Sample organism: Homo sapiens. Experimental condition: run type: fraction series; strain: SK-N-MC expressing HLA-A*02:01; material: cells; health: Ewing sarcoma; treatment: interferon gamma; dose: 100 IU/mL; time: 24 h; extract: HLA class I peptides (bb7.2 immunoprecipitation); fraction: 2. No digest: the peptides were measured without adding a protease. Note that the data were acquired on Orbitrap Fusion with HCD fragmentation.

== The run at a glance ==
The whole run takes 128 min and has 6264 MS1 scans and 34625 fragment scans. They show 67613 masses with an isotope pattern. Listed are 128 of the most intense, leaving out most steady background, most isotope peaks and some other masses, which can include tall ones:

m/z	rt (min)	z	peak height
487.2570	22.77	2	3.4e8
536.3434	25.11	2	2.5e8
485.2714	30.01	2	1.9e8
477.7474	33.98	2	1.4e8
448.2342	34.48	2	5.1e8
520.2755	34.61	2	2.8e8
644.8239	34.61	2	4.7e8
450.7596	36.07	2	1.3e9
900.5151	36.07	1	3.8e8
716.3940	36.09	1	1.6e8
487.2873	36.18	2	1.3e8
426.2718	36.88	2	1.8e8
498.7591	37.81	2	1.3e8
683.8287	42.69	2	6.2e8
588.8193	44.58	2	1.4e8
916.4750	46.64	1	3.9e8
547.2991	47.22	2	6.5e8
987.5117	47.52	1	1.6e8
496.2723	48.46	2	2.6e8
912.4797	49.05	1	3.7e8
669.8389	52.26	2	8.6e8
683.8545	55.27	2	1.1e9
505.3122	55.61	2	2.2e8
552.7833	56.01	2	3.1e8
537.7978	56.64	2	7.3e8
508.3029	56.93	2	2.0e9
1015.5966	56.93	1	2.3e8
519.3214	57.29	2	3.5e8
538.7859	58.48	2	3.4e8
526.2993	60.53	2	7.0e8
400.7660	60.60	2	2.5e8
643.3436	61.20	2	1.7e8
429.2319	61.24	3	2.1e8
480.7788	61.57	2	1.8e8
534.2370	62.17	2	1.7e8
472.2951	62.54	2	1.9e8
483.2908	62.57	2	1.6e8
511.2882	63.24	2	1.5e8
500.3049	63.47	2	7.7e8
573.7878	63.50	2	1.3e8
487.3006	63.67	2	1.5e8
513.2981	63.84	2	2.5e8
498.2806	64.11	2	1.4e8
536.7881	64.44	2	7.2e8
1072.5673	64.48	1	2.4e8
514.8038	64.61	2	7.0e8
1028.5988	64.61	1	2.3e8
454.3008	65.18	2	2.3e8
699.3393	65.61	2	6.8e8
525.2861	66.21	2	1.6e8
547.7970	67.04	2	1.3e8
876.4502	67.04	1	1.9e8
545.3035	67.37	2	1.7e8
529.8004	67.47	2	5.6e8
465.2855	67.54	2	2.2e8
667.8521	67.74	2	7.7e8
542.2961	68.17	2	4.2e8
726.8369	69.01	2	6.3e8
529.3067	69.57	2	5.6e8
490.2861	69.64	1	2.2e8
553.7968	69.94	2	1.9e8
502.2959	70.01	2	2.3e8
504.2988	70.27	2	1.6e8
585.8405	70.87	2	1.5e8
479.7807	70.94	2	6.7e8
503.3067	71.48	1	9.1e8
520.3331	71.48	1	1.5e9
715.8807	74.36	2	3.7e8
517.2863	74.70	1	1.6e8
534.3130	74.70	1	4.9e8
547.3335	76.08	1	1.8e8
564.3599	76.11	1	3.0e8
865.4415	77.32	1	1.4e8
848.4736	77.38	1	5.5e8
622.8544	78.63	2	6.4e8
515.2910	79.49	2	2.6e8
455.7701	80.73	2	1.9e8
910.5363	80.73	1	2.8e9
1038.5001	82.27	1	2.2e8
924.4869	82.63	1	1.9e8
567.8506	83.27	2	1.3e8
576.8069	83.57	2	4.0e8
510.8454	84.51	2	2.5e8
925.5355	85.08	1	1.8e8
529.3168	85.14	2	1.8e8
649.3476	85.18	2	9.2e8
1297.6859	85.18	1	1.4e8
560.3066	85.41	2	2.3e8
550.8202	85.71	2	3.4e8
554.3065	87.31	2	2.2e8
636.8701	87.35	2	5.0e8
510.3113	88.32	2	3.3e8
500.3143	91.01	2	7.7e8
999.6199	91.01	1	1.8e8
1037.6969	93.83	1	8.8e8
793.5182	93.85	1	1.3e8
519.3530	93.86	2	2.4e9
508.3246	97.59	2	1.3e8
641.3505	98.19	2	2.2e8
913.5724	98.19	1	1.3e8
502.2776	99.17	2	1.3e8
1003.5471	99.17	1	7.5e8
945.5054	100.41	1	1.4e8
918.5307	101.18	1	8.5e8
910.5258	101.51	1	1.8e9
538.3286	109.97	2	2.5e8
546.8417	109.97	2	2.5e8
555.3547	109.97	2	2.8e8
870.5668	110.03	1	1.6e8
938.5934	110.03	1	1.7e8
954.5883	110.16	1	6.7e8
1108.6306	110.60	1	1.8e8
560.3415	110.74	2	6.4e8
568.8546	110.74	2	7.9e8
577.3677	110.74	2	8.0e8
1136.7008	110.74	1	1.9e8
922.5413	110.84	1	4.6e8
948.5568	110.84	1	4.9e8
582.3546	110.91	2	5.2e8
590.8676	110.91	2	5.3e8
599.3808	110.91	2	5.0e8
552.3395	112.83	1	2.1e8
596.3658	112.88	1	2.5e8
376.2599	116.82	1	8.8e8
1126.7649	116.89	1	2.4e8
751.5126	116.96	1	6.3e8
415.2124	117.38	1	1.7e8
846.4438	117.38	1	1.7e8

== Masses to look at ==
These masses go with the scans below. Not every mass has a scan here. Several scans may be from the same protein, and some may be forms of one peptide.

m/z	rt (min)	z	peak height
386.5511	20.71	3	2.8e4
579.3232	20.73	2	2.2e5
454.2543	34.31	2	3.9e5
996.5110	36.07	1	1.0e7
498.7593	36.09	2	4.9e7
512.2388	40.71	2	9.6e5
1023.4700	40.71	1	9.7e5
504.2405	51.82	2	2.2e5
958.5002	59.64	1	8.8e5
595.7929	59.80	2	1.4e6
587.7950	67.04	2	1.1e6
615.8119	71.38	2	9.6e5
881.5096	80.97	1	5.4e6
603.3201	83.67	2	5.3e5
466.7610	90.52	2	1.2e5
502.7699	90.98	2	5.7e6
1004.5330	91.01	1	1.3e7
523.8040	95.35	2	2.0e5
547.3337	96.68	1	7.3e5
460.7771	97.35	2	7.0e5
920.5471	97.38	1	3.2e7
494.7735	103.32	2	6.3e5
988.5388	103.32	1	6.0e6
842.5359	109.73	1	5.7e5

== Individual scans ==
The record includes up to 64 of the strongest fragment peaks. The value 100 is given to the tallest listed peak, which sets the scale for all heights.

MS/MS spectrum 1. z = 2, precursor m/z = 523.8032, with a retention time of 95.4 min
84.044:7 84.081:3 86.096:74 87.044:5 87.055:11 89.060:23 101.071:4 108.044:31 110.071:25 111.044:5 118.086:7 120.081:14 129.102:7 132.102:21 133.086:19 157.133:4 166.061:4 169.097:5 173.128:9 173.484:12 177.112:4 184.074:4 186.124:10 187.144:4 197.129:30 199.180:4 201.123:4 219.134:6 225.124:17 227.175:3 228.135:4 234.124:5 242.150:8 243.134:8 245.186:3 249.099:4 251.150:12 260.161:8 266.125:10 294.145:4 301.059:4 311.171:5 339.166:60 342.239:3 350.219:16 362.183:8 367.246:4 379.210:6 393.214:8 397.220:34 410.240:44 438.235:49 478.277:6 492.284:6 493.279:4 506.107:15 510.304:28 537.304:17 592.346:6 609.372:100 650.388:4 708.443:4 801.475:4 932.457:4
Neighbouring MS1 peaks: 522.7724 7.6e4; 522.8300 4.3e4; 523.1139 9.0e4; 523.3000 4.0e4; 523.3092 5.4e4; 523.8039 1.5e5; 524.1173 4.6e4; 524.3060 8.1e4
Match: [-17.0265]-QLNVVIHQL (confidence 0.99)
From: OTU domain-containing protein 3 (OTUD3, Q5T2D3)
Annotated peaks: a1 = 84.044; imm(L/I) = 86.096; imm(N) = 87.055; imm(Q) = 101.071; imm(H) = 110.071; y1 = 132.102; a2 = 197.129; b2 = 225.124; internal LN = 228.135; y2-H2O = 242.150; y2-NH3 = 243.134; internal IH = 251.150; y2 = 260.161; internal HQ = 266.125; a3 = 311.171; b3 = 339.166; internal VIH = 350.219; y3-H2O = 379.210; y3 = 397.220; a4 = 410.240; b4 = 438.235; internal VIHQ = 478.277; y4-NH3 = 493.279; y4 = 510.304; b5 = 537.304; y5-NH3 = 592.346; y5 = 609.372; b6 = 650.388; y6 = 708.443

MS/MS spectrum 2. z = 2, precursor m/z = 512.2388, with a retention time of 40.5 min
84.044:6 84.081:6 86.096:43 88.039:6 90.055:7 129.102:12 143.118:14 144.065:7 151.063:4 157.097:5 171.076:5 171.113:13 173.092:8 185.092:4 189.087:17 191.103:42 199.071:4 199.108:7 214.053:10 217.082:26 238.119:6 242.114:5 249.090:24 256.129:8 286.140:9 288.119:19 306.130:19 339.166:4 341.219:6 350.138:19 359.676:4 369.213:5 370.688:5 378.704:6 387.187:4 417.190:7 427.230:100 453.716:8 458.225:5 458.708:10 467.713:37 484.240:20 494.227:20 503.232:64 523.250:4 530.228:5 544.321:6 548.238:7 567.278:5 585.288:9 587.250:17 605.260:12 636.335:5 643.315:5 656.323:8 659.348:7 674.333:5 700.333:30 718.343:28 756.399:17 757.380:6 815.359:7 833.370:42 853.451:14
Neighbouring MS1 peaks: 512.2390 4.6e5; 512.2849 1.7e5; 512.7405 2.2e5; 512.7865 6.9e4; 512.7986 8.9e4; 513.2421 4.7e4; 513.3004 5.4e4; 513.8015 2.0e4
Match: TM[+15.9949]TPTGIDTA (confidence 0.99)
From: Synergin gamma (SYNRG, Q9UMZ2)
Annotated peaks: imm(L/I) = 86.096; imm(D) = 88.039; y1 = 90.055; internal GI-CO = 143.118; internal GI = 171.113; y2-H2O = 173.092; b2-CH4SO = 185.092; internal DT-CO = 189.087; y2 = 191.103; internal DT-H2O = 199.071; internal TP = 199.108; internal DT = 217.082; internal PTG-H2O = 238.119; b2 = 249.090; internal PTG = 256.129; b3-CH4SO = 286.140; y3-H2O = 288.119; y3 = 306.130; b3 = 350.138; internal PTGI = 369.213; internal TGID = 387.187; y5-H2O = 458.225; b5-CH4SO = 484.240; parent-H2O++ = 503.232; b5-H2O = 530.228; b5 = 548.238; internal PTGIDT = 585.288; b6-H2O = 587.250; b6 = 605.260; y7-H2O = 656.323; y7 = 674.333; b7-H2O = 700.333; b7 = 718.343; y8-H2O = 757.380; b8-H2O = 815.359; b8 = 833.370

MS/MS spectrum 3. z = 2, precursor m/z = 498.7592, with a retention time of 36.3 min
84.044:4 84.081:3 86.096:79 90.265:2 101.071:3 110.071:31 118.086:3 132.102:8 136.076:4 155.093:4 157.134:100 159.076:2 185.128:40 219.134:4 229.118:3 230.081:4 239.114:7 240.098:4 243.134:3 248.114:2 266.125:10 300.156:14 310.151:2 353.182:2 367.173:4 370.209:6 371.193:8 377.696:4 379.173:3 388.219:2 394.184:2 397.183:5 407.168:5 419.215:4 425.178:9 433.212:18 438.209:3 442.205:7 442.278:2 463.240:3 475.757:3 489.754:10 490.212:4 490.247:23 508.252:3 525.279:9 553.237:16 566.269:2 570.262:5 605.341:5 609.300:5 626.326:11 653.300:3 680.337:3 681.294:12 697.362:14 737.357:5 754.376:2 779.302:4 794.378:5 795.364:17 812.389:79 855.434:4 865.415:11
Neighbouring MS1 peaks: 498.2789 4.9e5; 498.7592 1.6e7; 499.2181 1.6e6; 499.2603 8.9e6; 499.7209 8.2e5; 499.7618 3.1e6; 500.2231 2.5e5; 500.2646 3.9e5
Match: ALDATHQQL (confidence 0.99)
From: Zinc finger protein 281 (ZNF281, Q9Y2X9)
Annotated peaks: imm(Q-NH3) = 84.044; imm(L/I) = 86.096; imm(Q) = 101.071; imm(H) = 110.071; y1 = 132.102; a2 = 157.134; b2 = 185.128; internal LD = 229.118; internal TH = 239.114; y2-NH3 = 243.134; internal HQ = 266.125; b3 = 300.156; internal ATH = 310.151; b4-H2O = 353.182; internal THQ = 367.173; y3-H2O = 370.209; b4 = 371.193; y3 = 388.219; internal HQQ = 394.184; internal DATH = 425.178; b8++ = 433.212; internal ATHQ = 438.209; y8++ = 463.240; parent-H2O++ = 489.754; parent-NH3++ = 490.247; y4-NH3 = 508.252; y4 = 525.279; b6 = 609.300; y5 = 626.326; y6-NH3 = 680.337; y6 = 697.362; b7 = 737.357; y7-H2O = 794.378; y7-NH3 = 795.364; y7 = 812.389; b8 = 865.415

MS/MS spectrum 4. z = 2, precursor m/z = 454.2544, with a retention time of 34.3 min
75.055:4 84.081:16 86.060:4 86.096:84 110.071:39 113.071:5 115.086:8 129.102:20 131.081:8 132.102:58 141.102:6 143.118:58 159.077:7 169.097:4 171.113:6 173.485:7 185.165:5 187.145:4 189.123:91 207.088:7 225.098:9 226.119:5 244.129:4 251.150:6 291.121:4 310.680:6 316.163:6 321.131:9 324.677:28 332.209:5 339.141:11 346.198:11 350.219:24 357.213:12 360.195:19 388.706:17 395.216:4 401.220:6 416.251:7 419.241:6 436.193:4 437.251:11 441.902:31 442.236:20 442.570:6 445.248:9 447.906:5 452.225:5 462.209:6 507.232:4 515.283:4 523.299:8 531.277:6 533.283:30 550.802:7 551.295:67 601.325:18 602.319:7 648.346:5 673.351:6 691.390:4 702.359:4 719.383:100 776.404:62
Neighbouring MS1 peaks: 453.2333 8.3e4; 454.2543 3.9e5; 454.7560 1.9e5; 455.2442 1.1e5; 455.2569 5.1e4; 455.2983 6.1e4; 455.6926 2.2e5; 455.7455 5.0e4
Match: VIHSNPAGI (confidence 0.99)
From: Protein PRRC2A (PRRC2A, P48634)
Annotated peaks: imm(L/I) = 86.096; imm(H) = 110.071; y1 = 132.102; internal PA-CO = 141.102; internal PA = 169.097; y2-H2O = 171.113; a2 = 185.165; y2 = 189.123; internal HS-H2O = 207.088; internal HS = 225.098; internal PAG = 226.119; internal IH = 251.150; b6-NH3++ = 316.163; internal HSN-H2O = 321.131; b6++ = 324.677; b3-H2O = 332.209; internal HSN = 339.141; b3 = 350.219; y4 = 357.213; b7++ = 360.195; b8++ = 388.706; b4-H2O = 419.241; internal HSNP = 436.193; b4 = 437.251; parent-H2O++ = 445.248; internal IHSN = 452.225; a5 = 523.299; b5-H2O = 533.283; b5 = 551.295; b6 = 648.346; a7 = 691.390; b7-NH3 = 702.359; b7 = 719.383; b8 = 776.404

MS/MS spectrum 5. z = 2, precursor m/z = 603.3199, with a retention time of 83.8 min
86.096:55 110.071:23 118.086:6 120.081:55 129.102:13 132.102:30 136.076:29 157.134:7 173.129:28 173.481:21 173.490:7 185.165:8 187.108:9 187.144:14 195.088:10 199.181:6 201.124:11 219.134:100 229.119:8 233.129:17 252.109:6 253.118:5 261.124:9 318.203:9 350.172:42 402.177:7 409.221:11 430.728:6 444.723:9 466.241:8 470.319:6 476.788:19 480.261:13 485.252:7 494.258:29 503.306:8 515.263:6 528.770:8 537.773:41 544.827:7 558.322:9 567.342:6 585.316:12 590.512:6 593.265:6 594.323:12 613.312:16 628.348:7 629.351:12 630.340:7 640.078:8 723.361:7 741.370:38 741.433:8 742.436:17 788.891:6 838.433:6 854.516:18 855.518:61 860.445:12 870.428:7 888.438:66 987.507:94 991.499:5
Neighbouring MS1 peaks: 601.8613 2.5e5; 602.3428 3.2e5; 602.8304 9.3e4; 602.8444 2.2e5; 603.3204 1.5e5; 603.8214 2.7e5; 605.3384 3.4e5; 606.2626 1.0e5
Match: TLGHGFQFVSL (confidence 0.99)
From: Zinc finger protein 281 (ZNF281, Q9Y2X9)
Annotated peaks: imm(L/I) = 86.096; imm(H) = 110.071; imm(F) = 120.081; y1 = 132.102; internal VS = 187.108; a2 = 187.144; internal GH = 195.088; y2-H2O = 201.124; y2 = 219.134; internal GHG = 252.109; y3 = 318.203; b4 = 409.221; b8++ = 444.723; b5 = 466.241; b9-H2O++ = 485.252; b9++ = 494.258; b10-H2O++ = 528.770; b10++ = 537.773; a6 = 585.316; b6 = 613.312; b7-H2O = 723.361; b7 = 741.370; a8 = 860.445; b8-H2O = 870.428; b8 = 888.438; b9 = 987.507; y9 = 991.499
Likely also present: LLTHYLLPYA [z=2] - y2 = 253.118; y3 = 350.172; b5 = 628.348; b6 = 741.433; b7 = 854.516

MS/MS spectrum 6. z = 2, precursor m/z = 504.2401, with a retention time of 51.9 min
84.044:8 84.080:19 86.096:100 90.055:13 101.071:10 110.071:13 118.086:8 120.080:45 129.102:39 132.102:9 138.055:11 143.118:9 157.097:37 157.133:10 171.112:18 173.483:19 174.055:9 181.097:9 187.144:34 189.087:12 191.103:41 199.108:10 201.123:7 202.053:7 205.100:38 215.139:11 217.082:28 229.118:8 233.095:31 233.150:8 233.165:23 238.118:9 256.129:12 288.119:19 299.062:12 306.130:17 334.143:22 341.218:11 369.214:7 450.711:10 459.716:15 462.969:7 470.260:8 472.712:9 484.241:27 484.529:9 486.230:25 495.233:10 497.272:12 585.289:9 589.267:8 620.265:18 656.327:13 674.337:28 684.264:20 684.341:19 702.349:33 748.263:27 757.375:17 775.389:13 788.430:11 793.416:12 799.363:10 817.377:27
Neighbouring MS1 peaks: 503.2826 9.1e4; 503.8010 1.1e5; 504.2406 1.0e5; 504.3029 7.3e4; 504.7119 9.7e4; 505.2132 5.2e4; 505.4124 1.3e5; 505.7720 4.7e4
Against scan 2, this peptide measures about 16.00 Da lighter. The peaks in common include scan 2's y1, y2, y3 and y7. Moved by the same mass: scan 2's b2 to 233.095, b3 to 334.143, b6 to 589.267, b7 to 702.349, b8 to 817.377.
Match: TMTPTGIDTA (confidence 0.99)
From: Synergin gamma (SYNRG, Q9UMZ2)
Annotated peaks: imm(L/I) = 86.096; y1 = 90.055; internal GI-CO = 143.118; internal GI = 171.112; internal TP-H2O = 181.097; internal DT-CO = 189.087; y2 = 191.103; internal TP = 199.108; internal ID-CO = 201.123; a2 = 205.100; internal DT = 217.082; internal ID = 229.118; b2 = 233.095; internal PTG-H2O = 238.118; internal PTG = 256.129; y3-H2O = 288.119; y3 = 306.130; b3 = 334.143; internal PTGI = 369.214; internal PTGID = 484.241; parent-H2O++ = 495.233; internal PTGIDT = 585.289; b6 = 589.267; y7-H2O = 656.327; y7 = 674.337; b7-H2O = 684.341; b7 = 702.349; y8-H2O = 757.375; y8 = 775.389; b8-H2O = 799.363; b8 = 817.377

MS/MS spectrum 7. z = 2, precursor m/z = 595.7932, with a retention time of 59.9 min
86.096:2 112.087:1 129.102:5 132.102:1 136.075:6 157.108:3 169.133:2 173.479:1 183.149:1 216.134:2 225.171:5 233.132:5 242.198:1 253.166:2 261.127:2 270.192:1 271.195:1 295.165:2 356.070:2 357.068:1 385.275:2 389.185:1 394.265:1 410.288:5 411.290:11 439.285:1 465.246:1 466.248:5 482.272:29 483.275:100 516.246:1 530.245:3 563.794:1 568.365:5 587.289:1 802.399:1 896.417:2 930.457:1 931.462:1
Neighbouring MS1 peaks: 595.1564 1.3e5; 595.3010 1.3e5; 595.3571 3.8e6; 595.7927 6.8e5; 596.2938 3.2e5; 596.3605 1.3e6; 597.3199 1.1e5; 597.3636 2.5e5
Match: M[+15.9949]LQEYSKYL (confidence 0.90)
From: Zinc finger protein 281 (ZNF281, Q9Y2X9)
Annotated peaks: imm(L/I) = 86.096; y1 = 132.102; imm(Y) = 136.075; a2 = 233.132; b2 = 261.127; y2 = 295.165; b3 = 389.185; b8++ = 530.245; parent-CH4SO++ = 563.794; y6 = 802.399; b7 = 896.417; y7 = 930.457; y7 M+1 = 931.462

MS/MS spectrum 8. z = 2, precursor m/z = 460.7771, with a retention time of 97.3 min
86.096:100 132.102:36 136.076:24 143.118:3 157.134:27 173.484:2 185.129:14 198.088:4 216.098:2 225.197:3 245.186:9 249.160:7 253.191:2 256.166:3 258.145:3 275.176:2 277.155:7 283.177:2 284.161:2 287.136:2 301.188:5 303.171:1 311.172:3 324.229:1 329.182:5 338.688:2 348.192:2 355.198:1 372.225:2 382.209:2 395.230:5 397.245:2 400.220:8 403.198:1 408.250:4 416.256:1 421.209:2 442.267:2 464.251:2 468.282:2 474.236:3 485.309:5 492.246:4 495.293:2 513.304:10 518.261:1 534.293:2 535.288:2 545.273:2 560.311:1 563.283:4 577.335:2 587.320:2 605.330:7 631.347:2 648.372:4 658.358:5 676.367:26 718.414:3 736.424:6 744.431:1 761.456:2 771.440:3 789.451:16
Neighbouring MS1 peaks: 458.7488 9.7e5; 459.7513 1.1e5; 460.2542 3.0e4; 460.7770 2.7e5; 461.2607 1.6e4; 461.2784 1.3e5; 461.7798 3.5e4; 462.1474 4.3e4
Match: AIASGIYLL (confidence 0.95)
From: Cytochrome b-245 light chain (CYBA, P13498)
Annotated peaks: imm(L/I) = 86.096; y1 = 132.102; imm(Y) = 136.076; a2 = 157.134; b2 = 185.129; internal ASG-H2O = 198.088; internal ASG = 216.098; y2 = 245.186; internal IY-CO = 249.160; b3 = 256.166; internal SGI = 258.145; internal IY = 277.155; internal IASG = 329.182; a5 = 372.225; b5-H2O = 382.209; b5 = 400.220; y3 = 408.250; internal SGIY = 421.209; a6 = 485.309; b6-H2O = 495.293; b6 = 513.304; a7 = 648.372; b7-H2O = 658.358; b7 = 676.367; y7-H2O = 718.414; y7 = 736.424; a8 = 761.456; b8-H2O = 771.440; b8 = 789.451

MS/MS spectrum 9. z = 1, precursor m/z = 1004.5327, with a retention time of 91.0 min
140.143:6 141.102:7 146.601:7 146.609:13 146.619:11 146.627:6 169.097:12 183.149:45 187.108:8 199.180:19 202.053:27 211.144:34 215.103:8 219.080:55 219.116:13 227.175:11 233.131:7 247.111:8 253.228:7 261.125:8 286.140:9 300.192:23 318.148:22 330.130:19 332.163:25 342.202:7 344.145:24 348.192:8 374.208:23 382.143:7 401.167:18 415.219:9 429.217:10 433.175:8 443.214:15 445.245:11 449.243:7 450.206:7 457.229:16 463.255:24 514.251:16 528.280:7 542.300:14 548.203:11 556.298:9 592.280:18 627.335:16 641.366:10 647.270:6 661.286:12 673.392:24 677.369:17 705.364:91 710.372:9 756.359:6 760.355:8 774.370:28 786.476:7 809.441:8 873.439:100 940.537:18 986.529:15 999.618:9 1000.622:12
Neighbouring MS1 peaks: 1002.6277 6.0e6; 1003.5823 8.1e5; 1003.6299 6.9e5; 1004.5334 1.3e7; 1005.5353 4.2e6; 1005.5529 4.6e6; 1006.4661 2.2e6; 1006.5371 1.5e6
Match: ILDDVAM[+15.9949]VL (confidence 0.99)
From: RNA-binding protein 25 (RBM25, P49756)
Annotated peaks: a2 = 199.180; b2 = 227.175; internal DVA = 286.140; internal VAM[+15.9949] = 318.148; internal DDV = 330.130; b3 = 342.202; internal LDD = 344.145; internal DDVA = 401.167; internal DVAM[+15.9949] = 433.175; internal LDDV = 443.214; y4 = 449.243; b4 = 457.229; b5 = 556.298; b6 = 627.335; b7-CH4SO = 710.372; b7-H2O = 756.359; y7-H2O = 760.355; b7 = 774.370; b8-CH4SO = 809.441; b8 = 873.439; parent-CH4SO = 940.537; parent-H2O = 986.529

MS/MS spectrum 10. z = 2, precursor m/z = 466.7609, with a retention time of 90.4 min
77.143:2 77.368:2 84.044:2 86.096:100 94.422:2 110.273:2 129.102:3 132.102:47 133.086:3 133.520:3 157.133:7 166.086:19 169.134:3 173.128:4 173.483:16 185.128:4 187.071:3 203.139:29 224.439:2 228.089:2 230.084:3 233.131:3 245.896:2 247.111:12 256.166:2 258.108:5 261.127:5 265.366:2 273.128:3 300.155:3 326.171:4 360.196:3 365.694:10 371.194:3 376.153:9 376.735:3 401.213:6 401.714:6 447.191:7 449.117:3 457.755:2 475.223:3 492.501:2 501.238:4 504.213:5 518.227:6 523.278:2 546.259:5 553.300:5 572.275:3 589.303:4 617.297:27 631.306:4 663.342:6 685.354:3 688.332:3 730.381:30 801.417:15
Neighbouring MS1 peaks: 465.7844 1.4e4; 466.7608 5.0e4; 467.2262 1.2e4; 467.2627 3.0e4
Match: VM[+15.9949]LDAALAL (confidence 0.99)
From: Delta(3,5)-Delta(2,4)-dienoyl-CoA isomerase, mitochondrial (ECH1, Q13011)
Annotated peaks: imm(L/I) = 86.096; y1 = 132.102; y2-H2O = 185.128; internal DA = 187.071; y2 = 203.139; internal M[+15.9949]L-CO = 233.131; b2 = 247.111; internal AAL = 256.166; internal DAA = 258.108; internal M[+15.9949]L = 261.127; internal LDA = 300.155; b3 = 360.196; internal LDAA = 371.194; internal M[+15.9949]LD = 376.153; internal M[+15.9949]LDA = 447.191; parent-H2O++ = 457.755; b4 = 475.223; b5 = 546.259; b6-CH4SO = 553.300; a6 = 589.303; b6 = 617.297; b7 = 730.381; b8 = 801.417

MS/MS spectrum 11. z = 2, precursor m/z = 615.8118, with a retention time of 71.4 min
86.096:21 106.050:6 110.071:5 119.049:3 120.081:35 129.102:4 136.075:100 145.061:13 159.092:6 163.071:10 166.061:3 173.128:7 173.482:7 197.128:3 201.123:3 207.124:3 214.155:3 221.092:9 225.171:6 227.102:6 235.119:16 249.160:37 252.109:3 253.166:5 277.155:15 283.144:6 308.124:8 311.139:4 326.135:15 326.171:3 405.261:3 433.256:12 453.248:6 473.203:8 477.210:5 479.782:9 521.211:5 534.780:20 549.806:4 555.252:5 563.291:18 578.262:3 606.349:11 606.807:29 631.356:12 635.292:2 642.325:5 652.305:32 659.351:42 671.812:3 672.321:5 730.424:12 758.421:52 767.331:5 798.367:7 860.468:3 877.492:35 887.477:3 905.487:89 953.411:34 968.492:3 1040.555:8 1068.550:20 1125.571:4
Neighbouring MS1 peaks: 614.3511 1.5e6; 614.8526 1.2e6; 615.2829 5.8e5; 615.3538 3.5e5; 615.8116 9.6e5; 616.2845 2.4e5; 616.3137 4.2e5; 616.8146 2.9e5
Match: RLYPEVFYGS (confidence 0.99)
From: Protein PRRC2A (PRRC2A, P48634)
Annotated peaks: imm(L/I) = 86.096; y1 = 106.050; imm(F) = 120.081; imm(Y) = 136.075; y2-H2O = 145.061; y2 = 163.071; internal YG = 221.092; internal PE = 227.102; internal LY-CO = 249.160; b2-NH3 = 253.166; internal LY = 277.155; internal FY-CO = 283.144; y3-H2O = 308.124; internal FY = 311.139; y3 = 326.135; internal PEV = 326.171; a3 = 405.261; b3 = 433.256; b7++ = 453.248; y4 = 473.203; b8++ = 534.780; b9++ = 563.291; parent-H2O++ = 606.807; a5 = 631.356; b5-NH3 = 642.325; b5 = 659.351; a6 = 730.424; b6 = 758.421; y7 = 798.367; a7 = 877.492; b7-H2O = 887.477; b7 = 905.487; a8 = 1040.555; b8 = 1068.550; b9 = 1125.571

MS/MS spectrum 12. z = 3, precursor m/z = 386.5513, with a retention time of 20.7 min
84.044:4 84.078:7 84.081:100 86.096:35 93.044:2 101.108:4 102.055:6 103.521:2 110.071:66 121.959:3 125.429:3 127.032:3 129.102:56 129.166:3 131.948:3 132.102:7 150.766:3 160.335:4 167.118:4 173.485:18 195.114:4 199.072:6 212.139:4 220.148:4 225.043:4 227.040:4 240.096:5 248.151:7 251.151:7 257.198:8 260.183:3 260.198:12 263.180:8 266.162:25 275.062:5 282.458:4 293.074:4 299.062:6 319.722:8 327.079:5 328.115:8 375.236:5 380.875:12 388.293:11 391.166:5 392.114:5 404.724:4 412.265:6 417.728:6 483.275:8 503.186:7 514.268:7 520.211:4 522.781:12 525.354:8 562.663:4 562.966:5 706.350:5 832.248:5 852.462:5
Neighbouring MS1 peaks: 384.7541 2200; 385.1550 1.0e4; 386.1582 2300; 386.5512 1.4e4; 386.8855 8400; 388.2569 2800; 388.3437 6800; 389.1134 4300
Match: KM[+15.9949]DELHKKL (confidence 0.99)
From: Mitotic checkpoint serine/threonine-protein kinase BUB1 (BUB1, O43683)
Annotated peaks: imm(E-H2O) = 84.044; imm(K-NH3) = 84.081; imm(L/I) = 86.096; a1 = 101.108; imm(E) = 102.055; imm(H) = 110.071; y1 = 132.102; b2-CH4SO = 212.139; y2 = 260.198; y4++ = 263.180; y5++ = 319.722; y6-H2O++ = 375.236; parent-NH3+++ = 380.875; y3 = 388.293; b3 = 391.166; internal M[+15.9949]DE = 392.114; b4-NH3 = 503.186; b4 = 520.211; y4 = 525.354; b6-CH4SO = 706.350

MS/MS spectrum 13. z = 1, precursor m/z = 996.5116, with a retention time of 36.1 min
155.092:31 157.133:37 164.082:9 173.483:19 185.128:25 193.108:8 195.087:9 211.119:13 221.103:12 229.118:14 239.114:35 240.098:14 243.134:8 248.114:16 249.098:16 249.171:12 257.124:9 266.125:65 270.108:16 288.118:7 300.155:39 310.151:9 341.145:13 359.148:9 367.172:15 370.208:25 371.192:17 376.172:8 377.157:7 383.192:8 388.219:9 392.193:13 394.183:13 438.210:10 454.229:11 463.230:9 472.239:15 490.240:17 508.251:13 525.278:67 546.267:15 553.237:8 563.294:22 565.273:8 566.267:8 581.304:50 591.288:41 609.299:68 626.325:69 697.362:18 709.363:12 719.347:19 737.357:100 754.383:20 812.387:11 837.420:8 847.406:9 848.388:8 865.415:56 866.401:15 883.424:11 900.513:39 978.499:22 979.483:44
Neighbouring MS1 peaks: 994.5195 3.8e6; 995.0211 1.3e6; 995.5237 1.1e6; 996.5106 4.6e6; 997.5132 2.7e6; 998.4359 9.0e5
The same neutral mass as scan 3, in a different charge state and at about the same time. Shared peaks include scan 3's b6, b7, b8, y3, y4, y5, y6 and y7.
Match: ALDATHQQL (confidence 0.99)
From: Zinc finger protein 281 (ZNF281, Q9Y2X9)
Annotated peaks: a2 = 157.133; b2 = 185.128; internal TH-CO = 211.119; internal TH-H2O = 221.103; internal LD = 229.118; internal TH = 239.114; internal QQ = 257.124; internal HQ = 266.125; internal DAT-H2O = 270.108; internal DAT = 288.118; b3 = 300.155; internal ATH = 310.151; internal THQ = 367.172; y3-H2O = 370.208; b4 = 371.192; y3 = 388.219; internal HQQ = 394.183; internal ATHQ = 438.210; b5-H2O = 454.229; b5 = 472.239; y4-NH3 = 508.251; y4 = 525.278; a6 = 581.304; b6-H2O = 591.288; b6 = 609.299; y5 = 626.325; y6 = 697.362; a7 = 709.363; b7-H2O = 719.347; b7 = 737.357; y7 = 812.387; a8 = 837.420; b8-H2O = 847.406; b8-NH3 = 848.388; b8 = 865.415; parent-H2O = 978.499; parent-NH3 = 979.483

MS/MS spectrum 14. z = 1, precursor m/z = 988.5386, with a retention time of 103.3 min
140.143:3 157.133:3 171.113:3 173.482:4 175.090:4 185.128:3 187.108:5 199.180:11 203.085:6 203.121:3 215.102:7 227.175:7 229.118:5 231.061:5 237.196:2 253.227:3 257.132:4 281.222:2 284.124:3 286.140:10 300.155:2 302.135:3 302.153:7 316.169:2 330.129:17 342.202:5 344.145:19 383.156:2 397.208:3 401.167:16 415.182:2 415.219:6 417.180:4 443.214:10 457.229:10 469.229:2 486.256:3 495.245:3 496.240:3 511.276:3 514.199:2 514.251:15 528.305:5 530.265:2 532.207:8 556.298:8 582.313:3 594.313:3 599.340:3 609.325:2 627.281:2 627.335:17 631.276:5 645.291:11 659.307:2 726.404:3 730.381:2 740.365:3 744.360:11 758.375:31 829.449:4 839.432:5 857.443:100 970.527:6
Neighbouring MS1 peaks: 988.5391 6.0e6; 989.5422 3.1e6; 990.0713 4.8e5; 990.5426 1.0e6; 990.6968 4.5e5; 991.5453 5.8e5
Compared with scan 9, the neutral mass is about 15.99 Da lighter. Shared peaks include that scan's b2, b3, b4, b5 and b6. Shifted by that mass: scan 9's b7 to 758.375, b8 to 857.443.
Match: ILDDVAMVL (confidence 0.99)
From: RNA-binding protein 25 (RBM25, P49756)
Annotated peaks: internal VA = 171.113; internal AM-CO = 175.090; internal DV-CO = 187.108; a2 = 199.180; internal AM = 203.085; internal DV = 215.102; b2 = 227.175; internal LD = 229.118; internal DD = 231.061; internal DVA = 286.140; internal VAM = 302.153; internal DDV = 330.129; b3 = 342.202; internal LDD = 344.145; internal DDVA = 401.167; internal DVAM = 417.180; internal LDDV = 443.214; b4 = 457.229; a5 = 528.305; b5 = 556.298; a6 = 599.340; b6-H2O = 609.325; b6 = 627.335; a7 = 730.381; b7-H2O = 740.365; y7-H2O = 744.360; b7 = 758.375; a8 = 829.449; b8-H2O = 839.432; b8 = 857.443; parent-H2O = 970.527

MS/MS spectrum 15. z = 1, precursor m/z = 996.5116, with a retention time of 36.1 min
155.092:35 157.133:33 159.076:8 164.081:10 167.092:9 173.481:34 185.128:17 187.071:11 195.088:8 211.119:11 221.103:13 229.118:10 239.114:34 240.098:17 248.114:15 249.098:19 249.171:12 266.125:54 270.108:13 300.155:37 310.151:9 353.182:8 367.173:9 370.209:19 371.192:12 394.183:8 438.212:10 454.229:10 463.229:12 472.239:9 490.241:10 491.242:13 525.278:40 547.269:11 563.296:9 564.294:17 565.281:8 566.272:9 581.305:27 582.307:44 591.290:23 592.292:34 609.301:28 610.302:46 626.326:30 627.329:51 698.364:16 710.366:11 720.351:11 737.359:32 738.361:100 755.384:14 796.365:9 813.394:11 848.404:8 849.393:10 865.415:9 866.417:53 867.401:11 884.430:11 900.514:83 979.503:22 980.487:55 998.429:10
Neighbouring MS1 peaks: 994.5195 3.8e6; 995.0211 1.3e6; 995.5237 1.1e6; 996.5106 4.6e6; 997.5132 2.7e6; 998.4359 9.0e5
The same precursor as scan 13 and at about the same time. Recurring here: scan 13's b3, b4, b5, b6, b7, b8, y4 and y5.
Match: ALDATHQQL (confidence 0.99)
From: Zinc finger protein 281 (ZNF281, Q9Y2X9)
Annotated peaks: a2 = 157.133; b2 = 185.128; b3 = 300.155; internal ATH = 310.151; b4-H2O = 353.182; internal THQ = 367.173; y3-H2O = 370.209; b4 = 371.192; internal HQQ = 394.183; internal ATHQ = 438.212; b5-H2O = 454.229; b5 = 472.239; y4 = 525.278; a6 = 581.305; b6-H2O = 591.290; b6 = 609.301; y5 = 626.326; b7 = 737.359; b8 = 865.415

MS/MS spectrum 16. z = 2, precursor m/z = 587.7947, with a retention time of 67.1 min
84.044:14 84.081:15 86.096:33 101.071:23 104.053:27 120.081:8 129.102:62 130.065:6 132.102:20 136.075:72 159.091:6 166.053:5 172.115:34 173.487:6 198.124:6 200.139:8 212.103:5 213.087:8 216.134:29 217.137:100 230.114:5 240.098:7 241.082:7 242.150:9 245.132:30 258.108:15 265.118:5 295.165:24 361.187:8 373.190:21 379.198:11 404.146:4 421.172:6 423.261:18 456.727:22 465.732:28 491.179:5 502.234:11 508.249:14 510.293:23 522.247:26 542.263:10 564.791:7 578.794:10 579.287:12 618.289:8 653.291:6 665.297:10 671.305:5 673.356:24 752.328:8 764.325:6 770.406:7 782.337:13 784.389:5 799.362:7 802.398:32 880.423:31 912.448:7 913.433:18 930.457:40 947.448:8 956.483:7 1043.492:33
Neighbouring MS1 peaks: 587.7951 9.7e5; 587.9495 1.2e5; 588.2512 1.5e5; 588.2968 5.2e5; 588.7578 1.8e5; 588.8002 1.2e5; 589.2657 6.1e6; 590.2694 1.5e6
Compared with scan 7, this peptide measures about 16.00 Da lighter. The peaks in common include scan 7's y1, y2, y6 and y7. Shifted by that mass, divided by the ion's charge: scan 7's b2 to 245.132, b3 to 373.190, b7 to 880.423, b8++ to 522.247.
Match: MLQEYSKYL (confidence 0.99)
From: Zinc finger protein 281 (ZNF281, Q9Y2X9)
Annotated peaks: imm(E-H2O) = 84.044; imm(K-NH3) = 84.081; imm(L/I) = 86.096; imm(Q) = 101.071; imm(M) = 104.053; y1 = 132.102; imm(Y) = 136.075; internal SK-H2O = 198.124; internal SK = 216.134; a2 = 217.137; internal QE-CO = 230.114; internal QE-H2O = 240.098; internal LQ = 242.150; b2 = 245.132; internal QE = 258.108; y2 = 295.165; internal YSK-H2O = 361.187; b3 = 373.190; internal YSK = 379.198; internal QEY = 421.172; y3 = 423.261; y7-H2O++ = 456.727; y7++ = 465.732; b4 = 502.234; y4 = 510.293; b8++ = 522.247; internal YSKY = 542.263; parent-H2O++ = 578.794; parent-NH3++ = 579.287; b5 = 665.297; y5 = 673.356; b6 = 752.328; y6-H2O = 784.389; y6 = 802.398; b7 = 880.423; y7-H2O = 912.448; y7-NH3 = 913.433; y7 = 930.457; b8 = 1043.492

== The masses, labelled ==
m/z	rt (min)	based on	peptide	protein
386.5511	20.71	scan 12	KM[+15.9949]DELHKKL	BUB1
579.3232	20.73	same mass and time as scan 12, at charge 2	KM[+15.9949]DELHKKL	BUB1
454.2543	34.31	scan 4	VIHSNPAGI	PRRC2A
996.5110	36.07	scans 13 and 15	ALDATHQQL	ZNF281
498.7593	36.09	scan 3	ALDATHQQL	ZNF281
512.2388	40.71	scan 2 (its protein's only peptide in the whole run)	TM[+15.9949]TPTGIDTA	SYNRG (rests on one peptide)
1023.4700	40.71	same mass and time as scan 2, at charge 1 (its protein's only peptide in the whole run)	TM[+15.9949]TPTGIDTA	SYNRG (rests on one peptide)
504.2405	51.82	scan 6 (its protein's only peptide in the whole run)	TMTPTGIDTA	SYNRG (rests on one peptide)
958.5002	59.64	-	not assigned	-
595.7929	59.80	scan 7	M[+15.9949]LQEYSKYL	ZNF281
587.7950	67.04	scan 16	MLQEYSKYL	ZNF281
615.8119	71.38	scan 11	RLYPEVFYGS	PRRC2A
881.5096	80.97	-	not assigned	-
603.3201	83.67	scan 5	TLGHGFQFVSL	ZNF281
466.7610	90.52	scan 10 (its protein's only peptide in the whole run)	VM[+15.9949]LDAALAL	ECH1 (rests on one peptide)
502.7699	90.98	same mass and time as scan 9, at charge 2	ILDDVAM[+15.9949]VL	RBM25
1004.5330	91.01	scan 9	ILDDVAM[+15.9949]VL	RBM25
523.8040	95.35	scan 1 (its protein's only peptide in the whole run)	[-17.0265]-QLNVVIHQL	OTUD3 (rests on one peptide)
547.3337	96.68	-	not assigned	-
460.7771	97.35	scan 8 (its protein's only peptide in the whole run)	AIASGIYLL	CYBA (rests on one peptide)
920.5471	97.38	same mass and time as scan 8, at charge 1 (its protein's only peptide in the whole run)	AIASGIYLL	CYBA (rests on one peptide)
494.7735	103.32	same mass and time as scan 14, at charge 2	ILDDVAMVL	RBM25
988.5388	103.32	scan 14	ILDDVAMVL	RBM25
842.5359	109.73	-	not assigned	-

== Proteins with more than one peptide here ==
- Scans 3, 5, 7, 13, 15 and 16: 3 peptides of Zinc finger protein 281 (ZNF281, Q9Y2X9). These scans cover residues 664-672, 685-695 and 751-759 of its 895 residues.
- Scans 4 and 11: 2 peptides of Protein PRRC2A (PRRC2A, P48634). These scans cover residues 1468-1476 and 1831-1840 of its 2157 residues.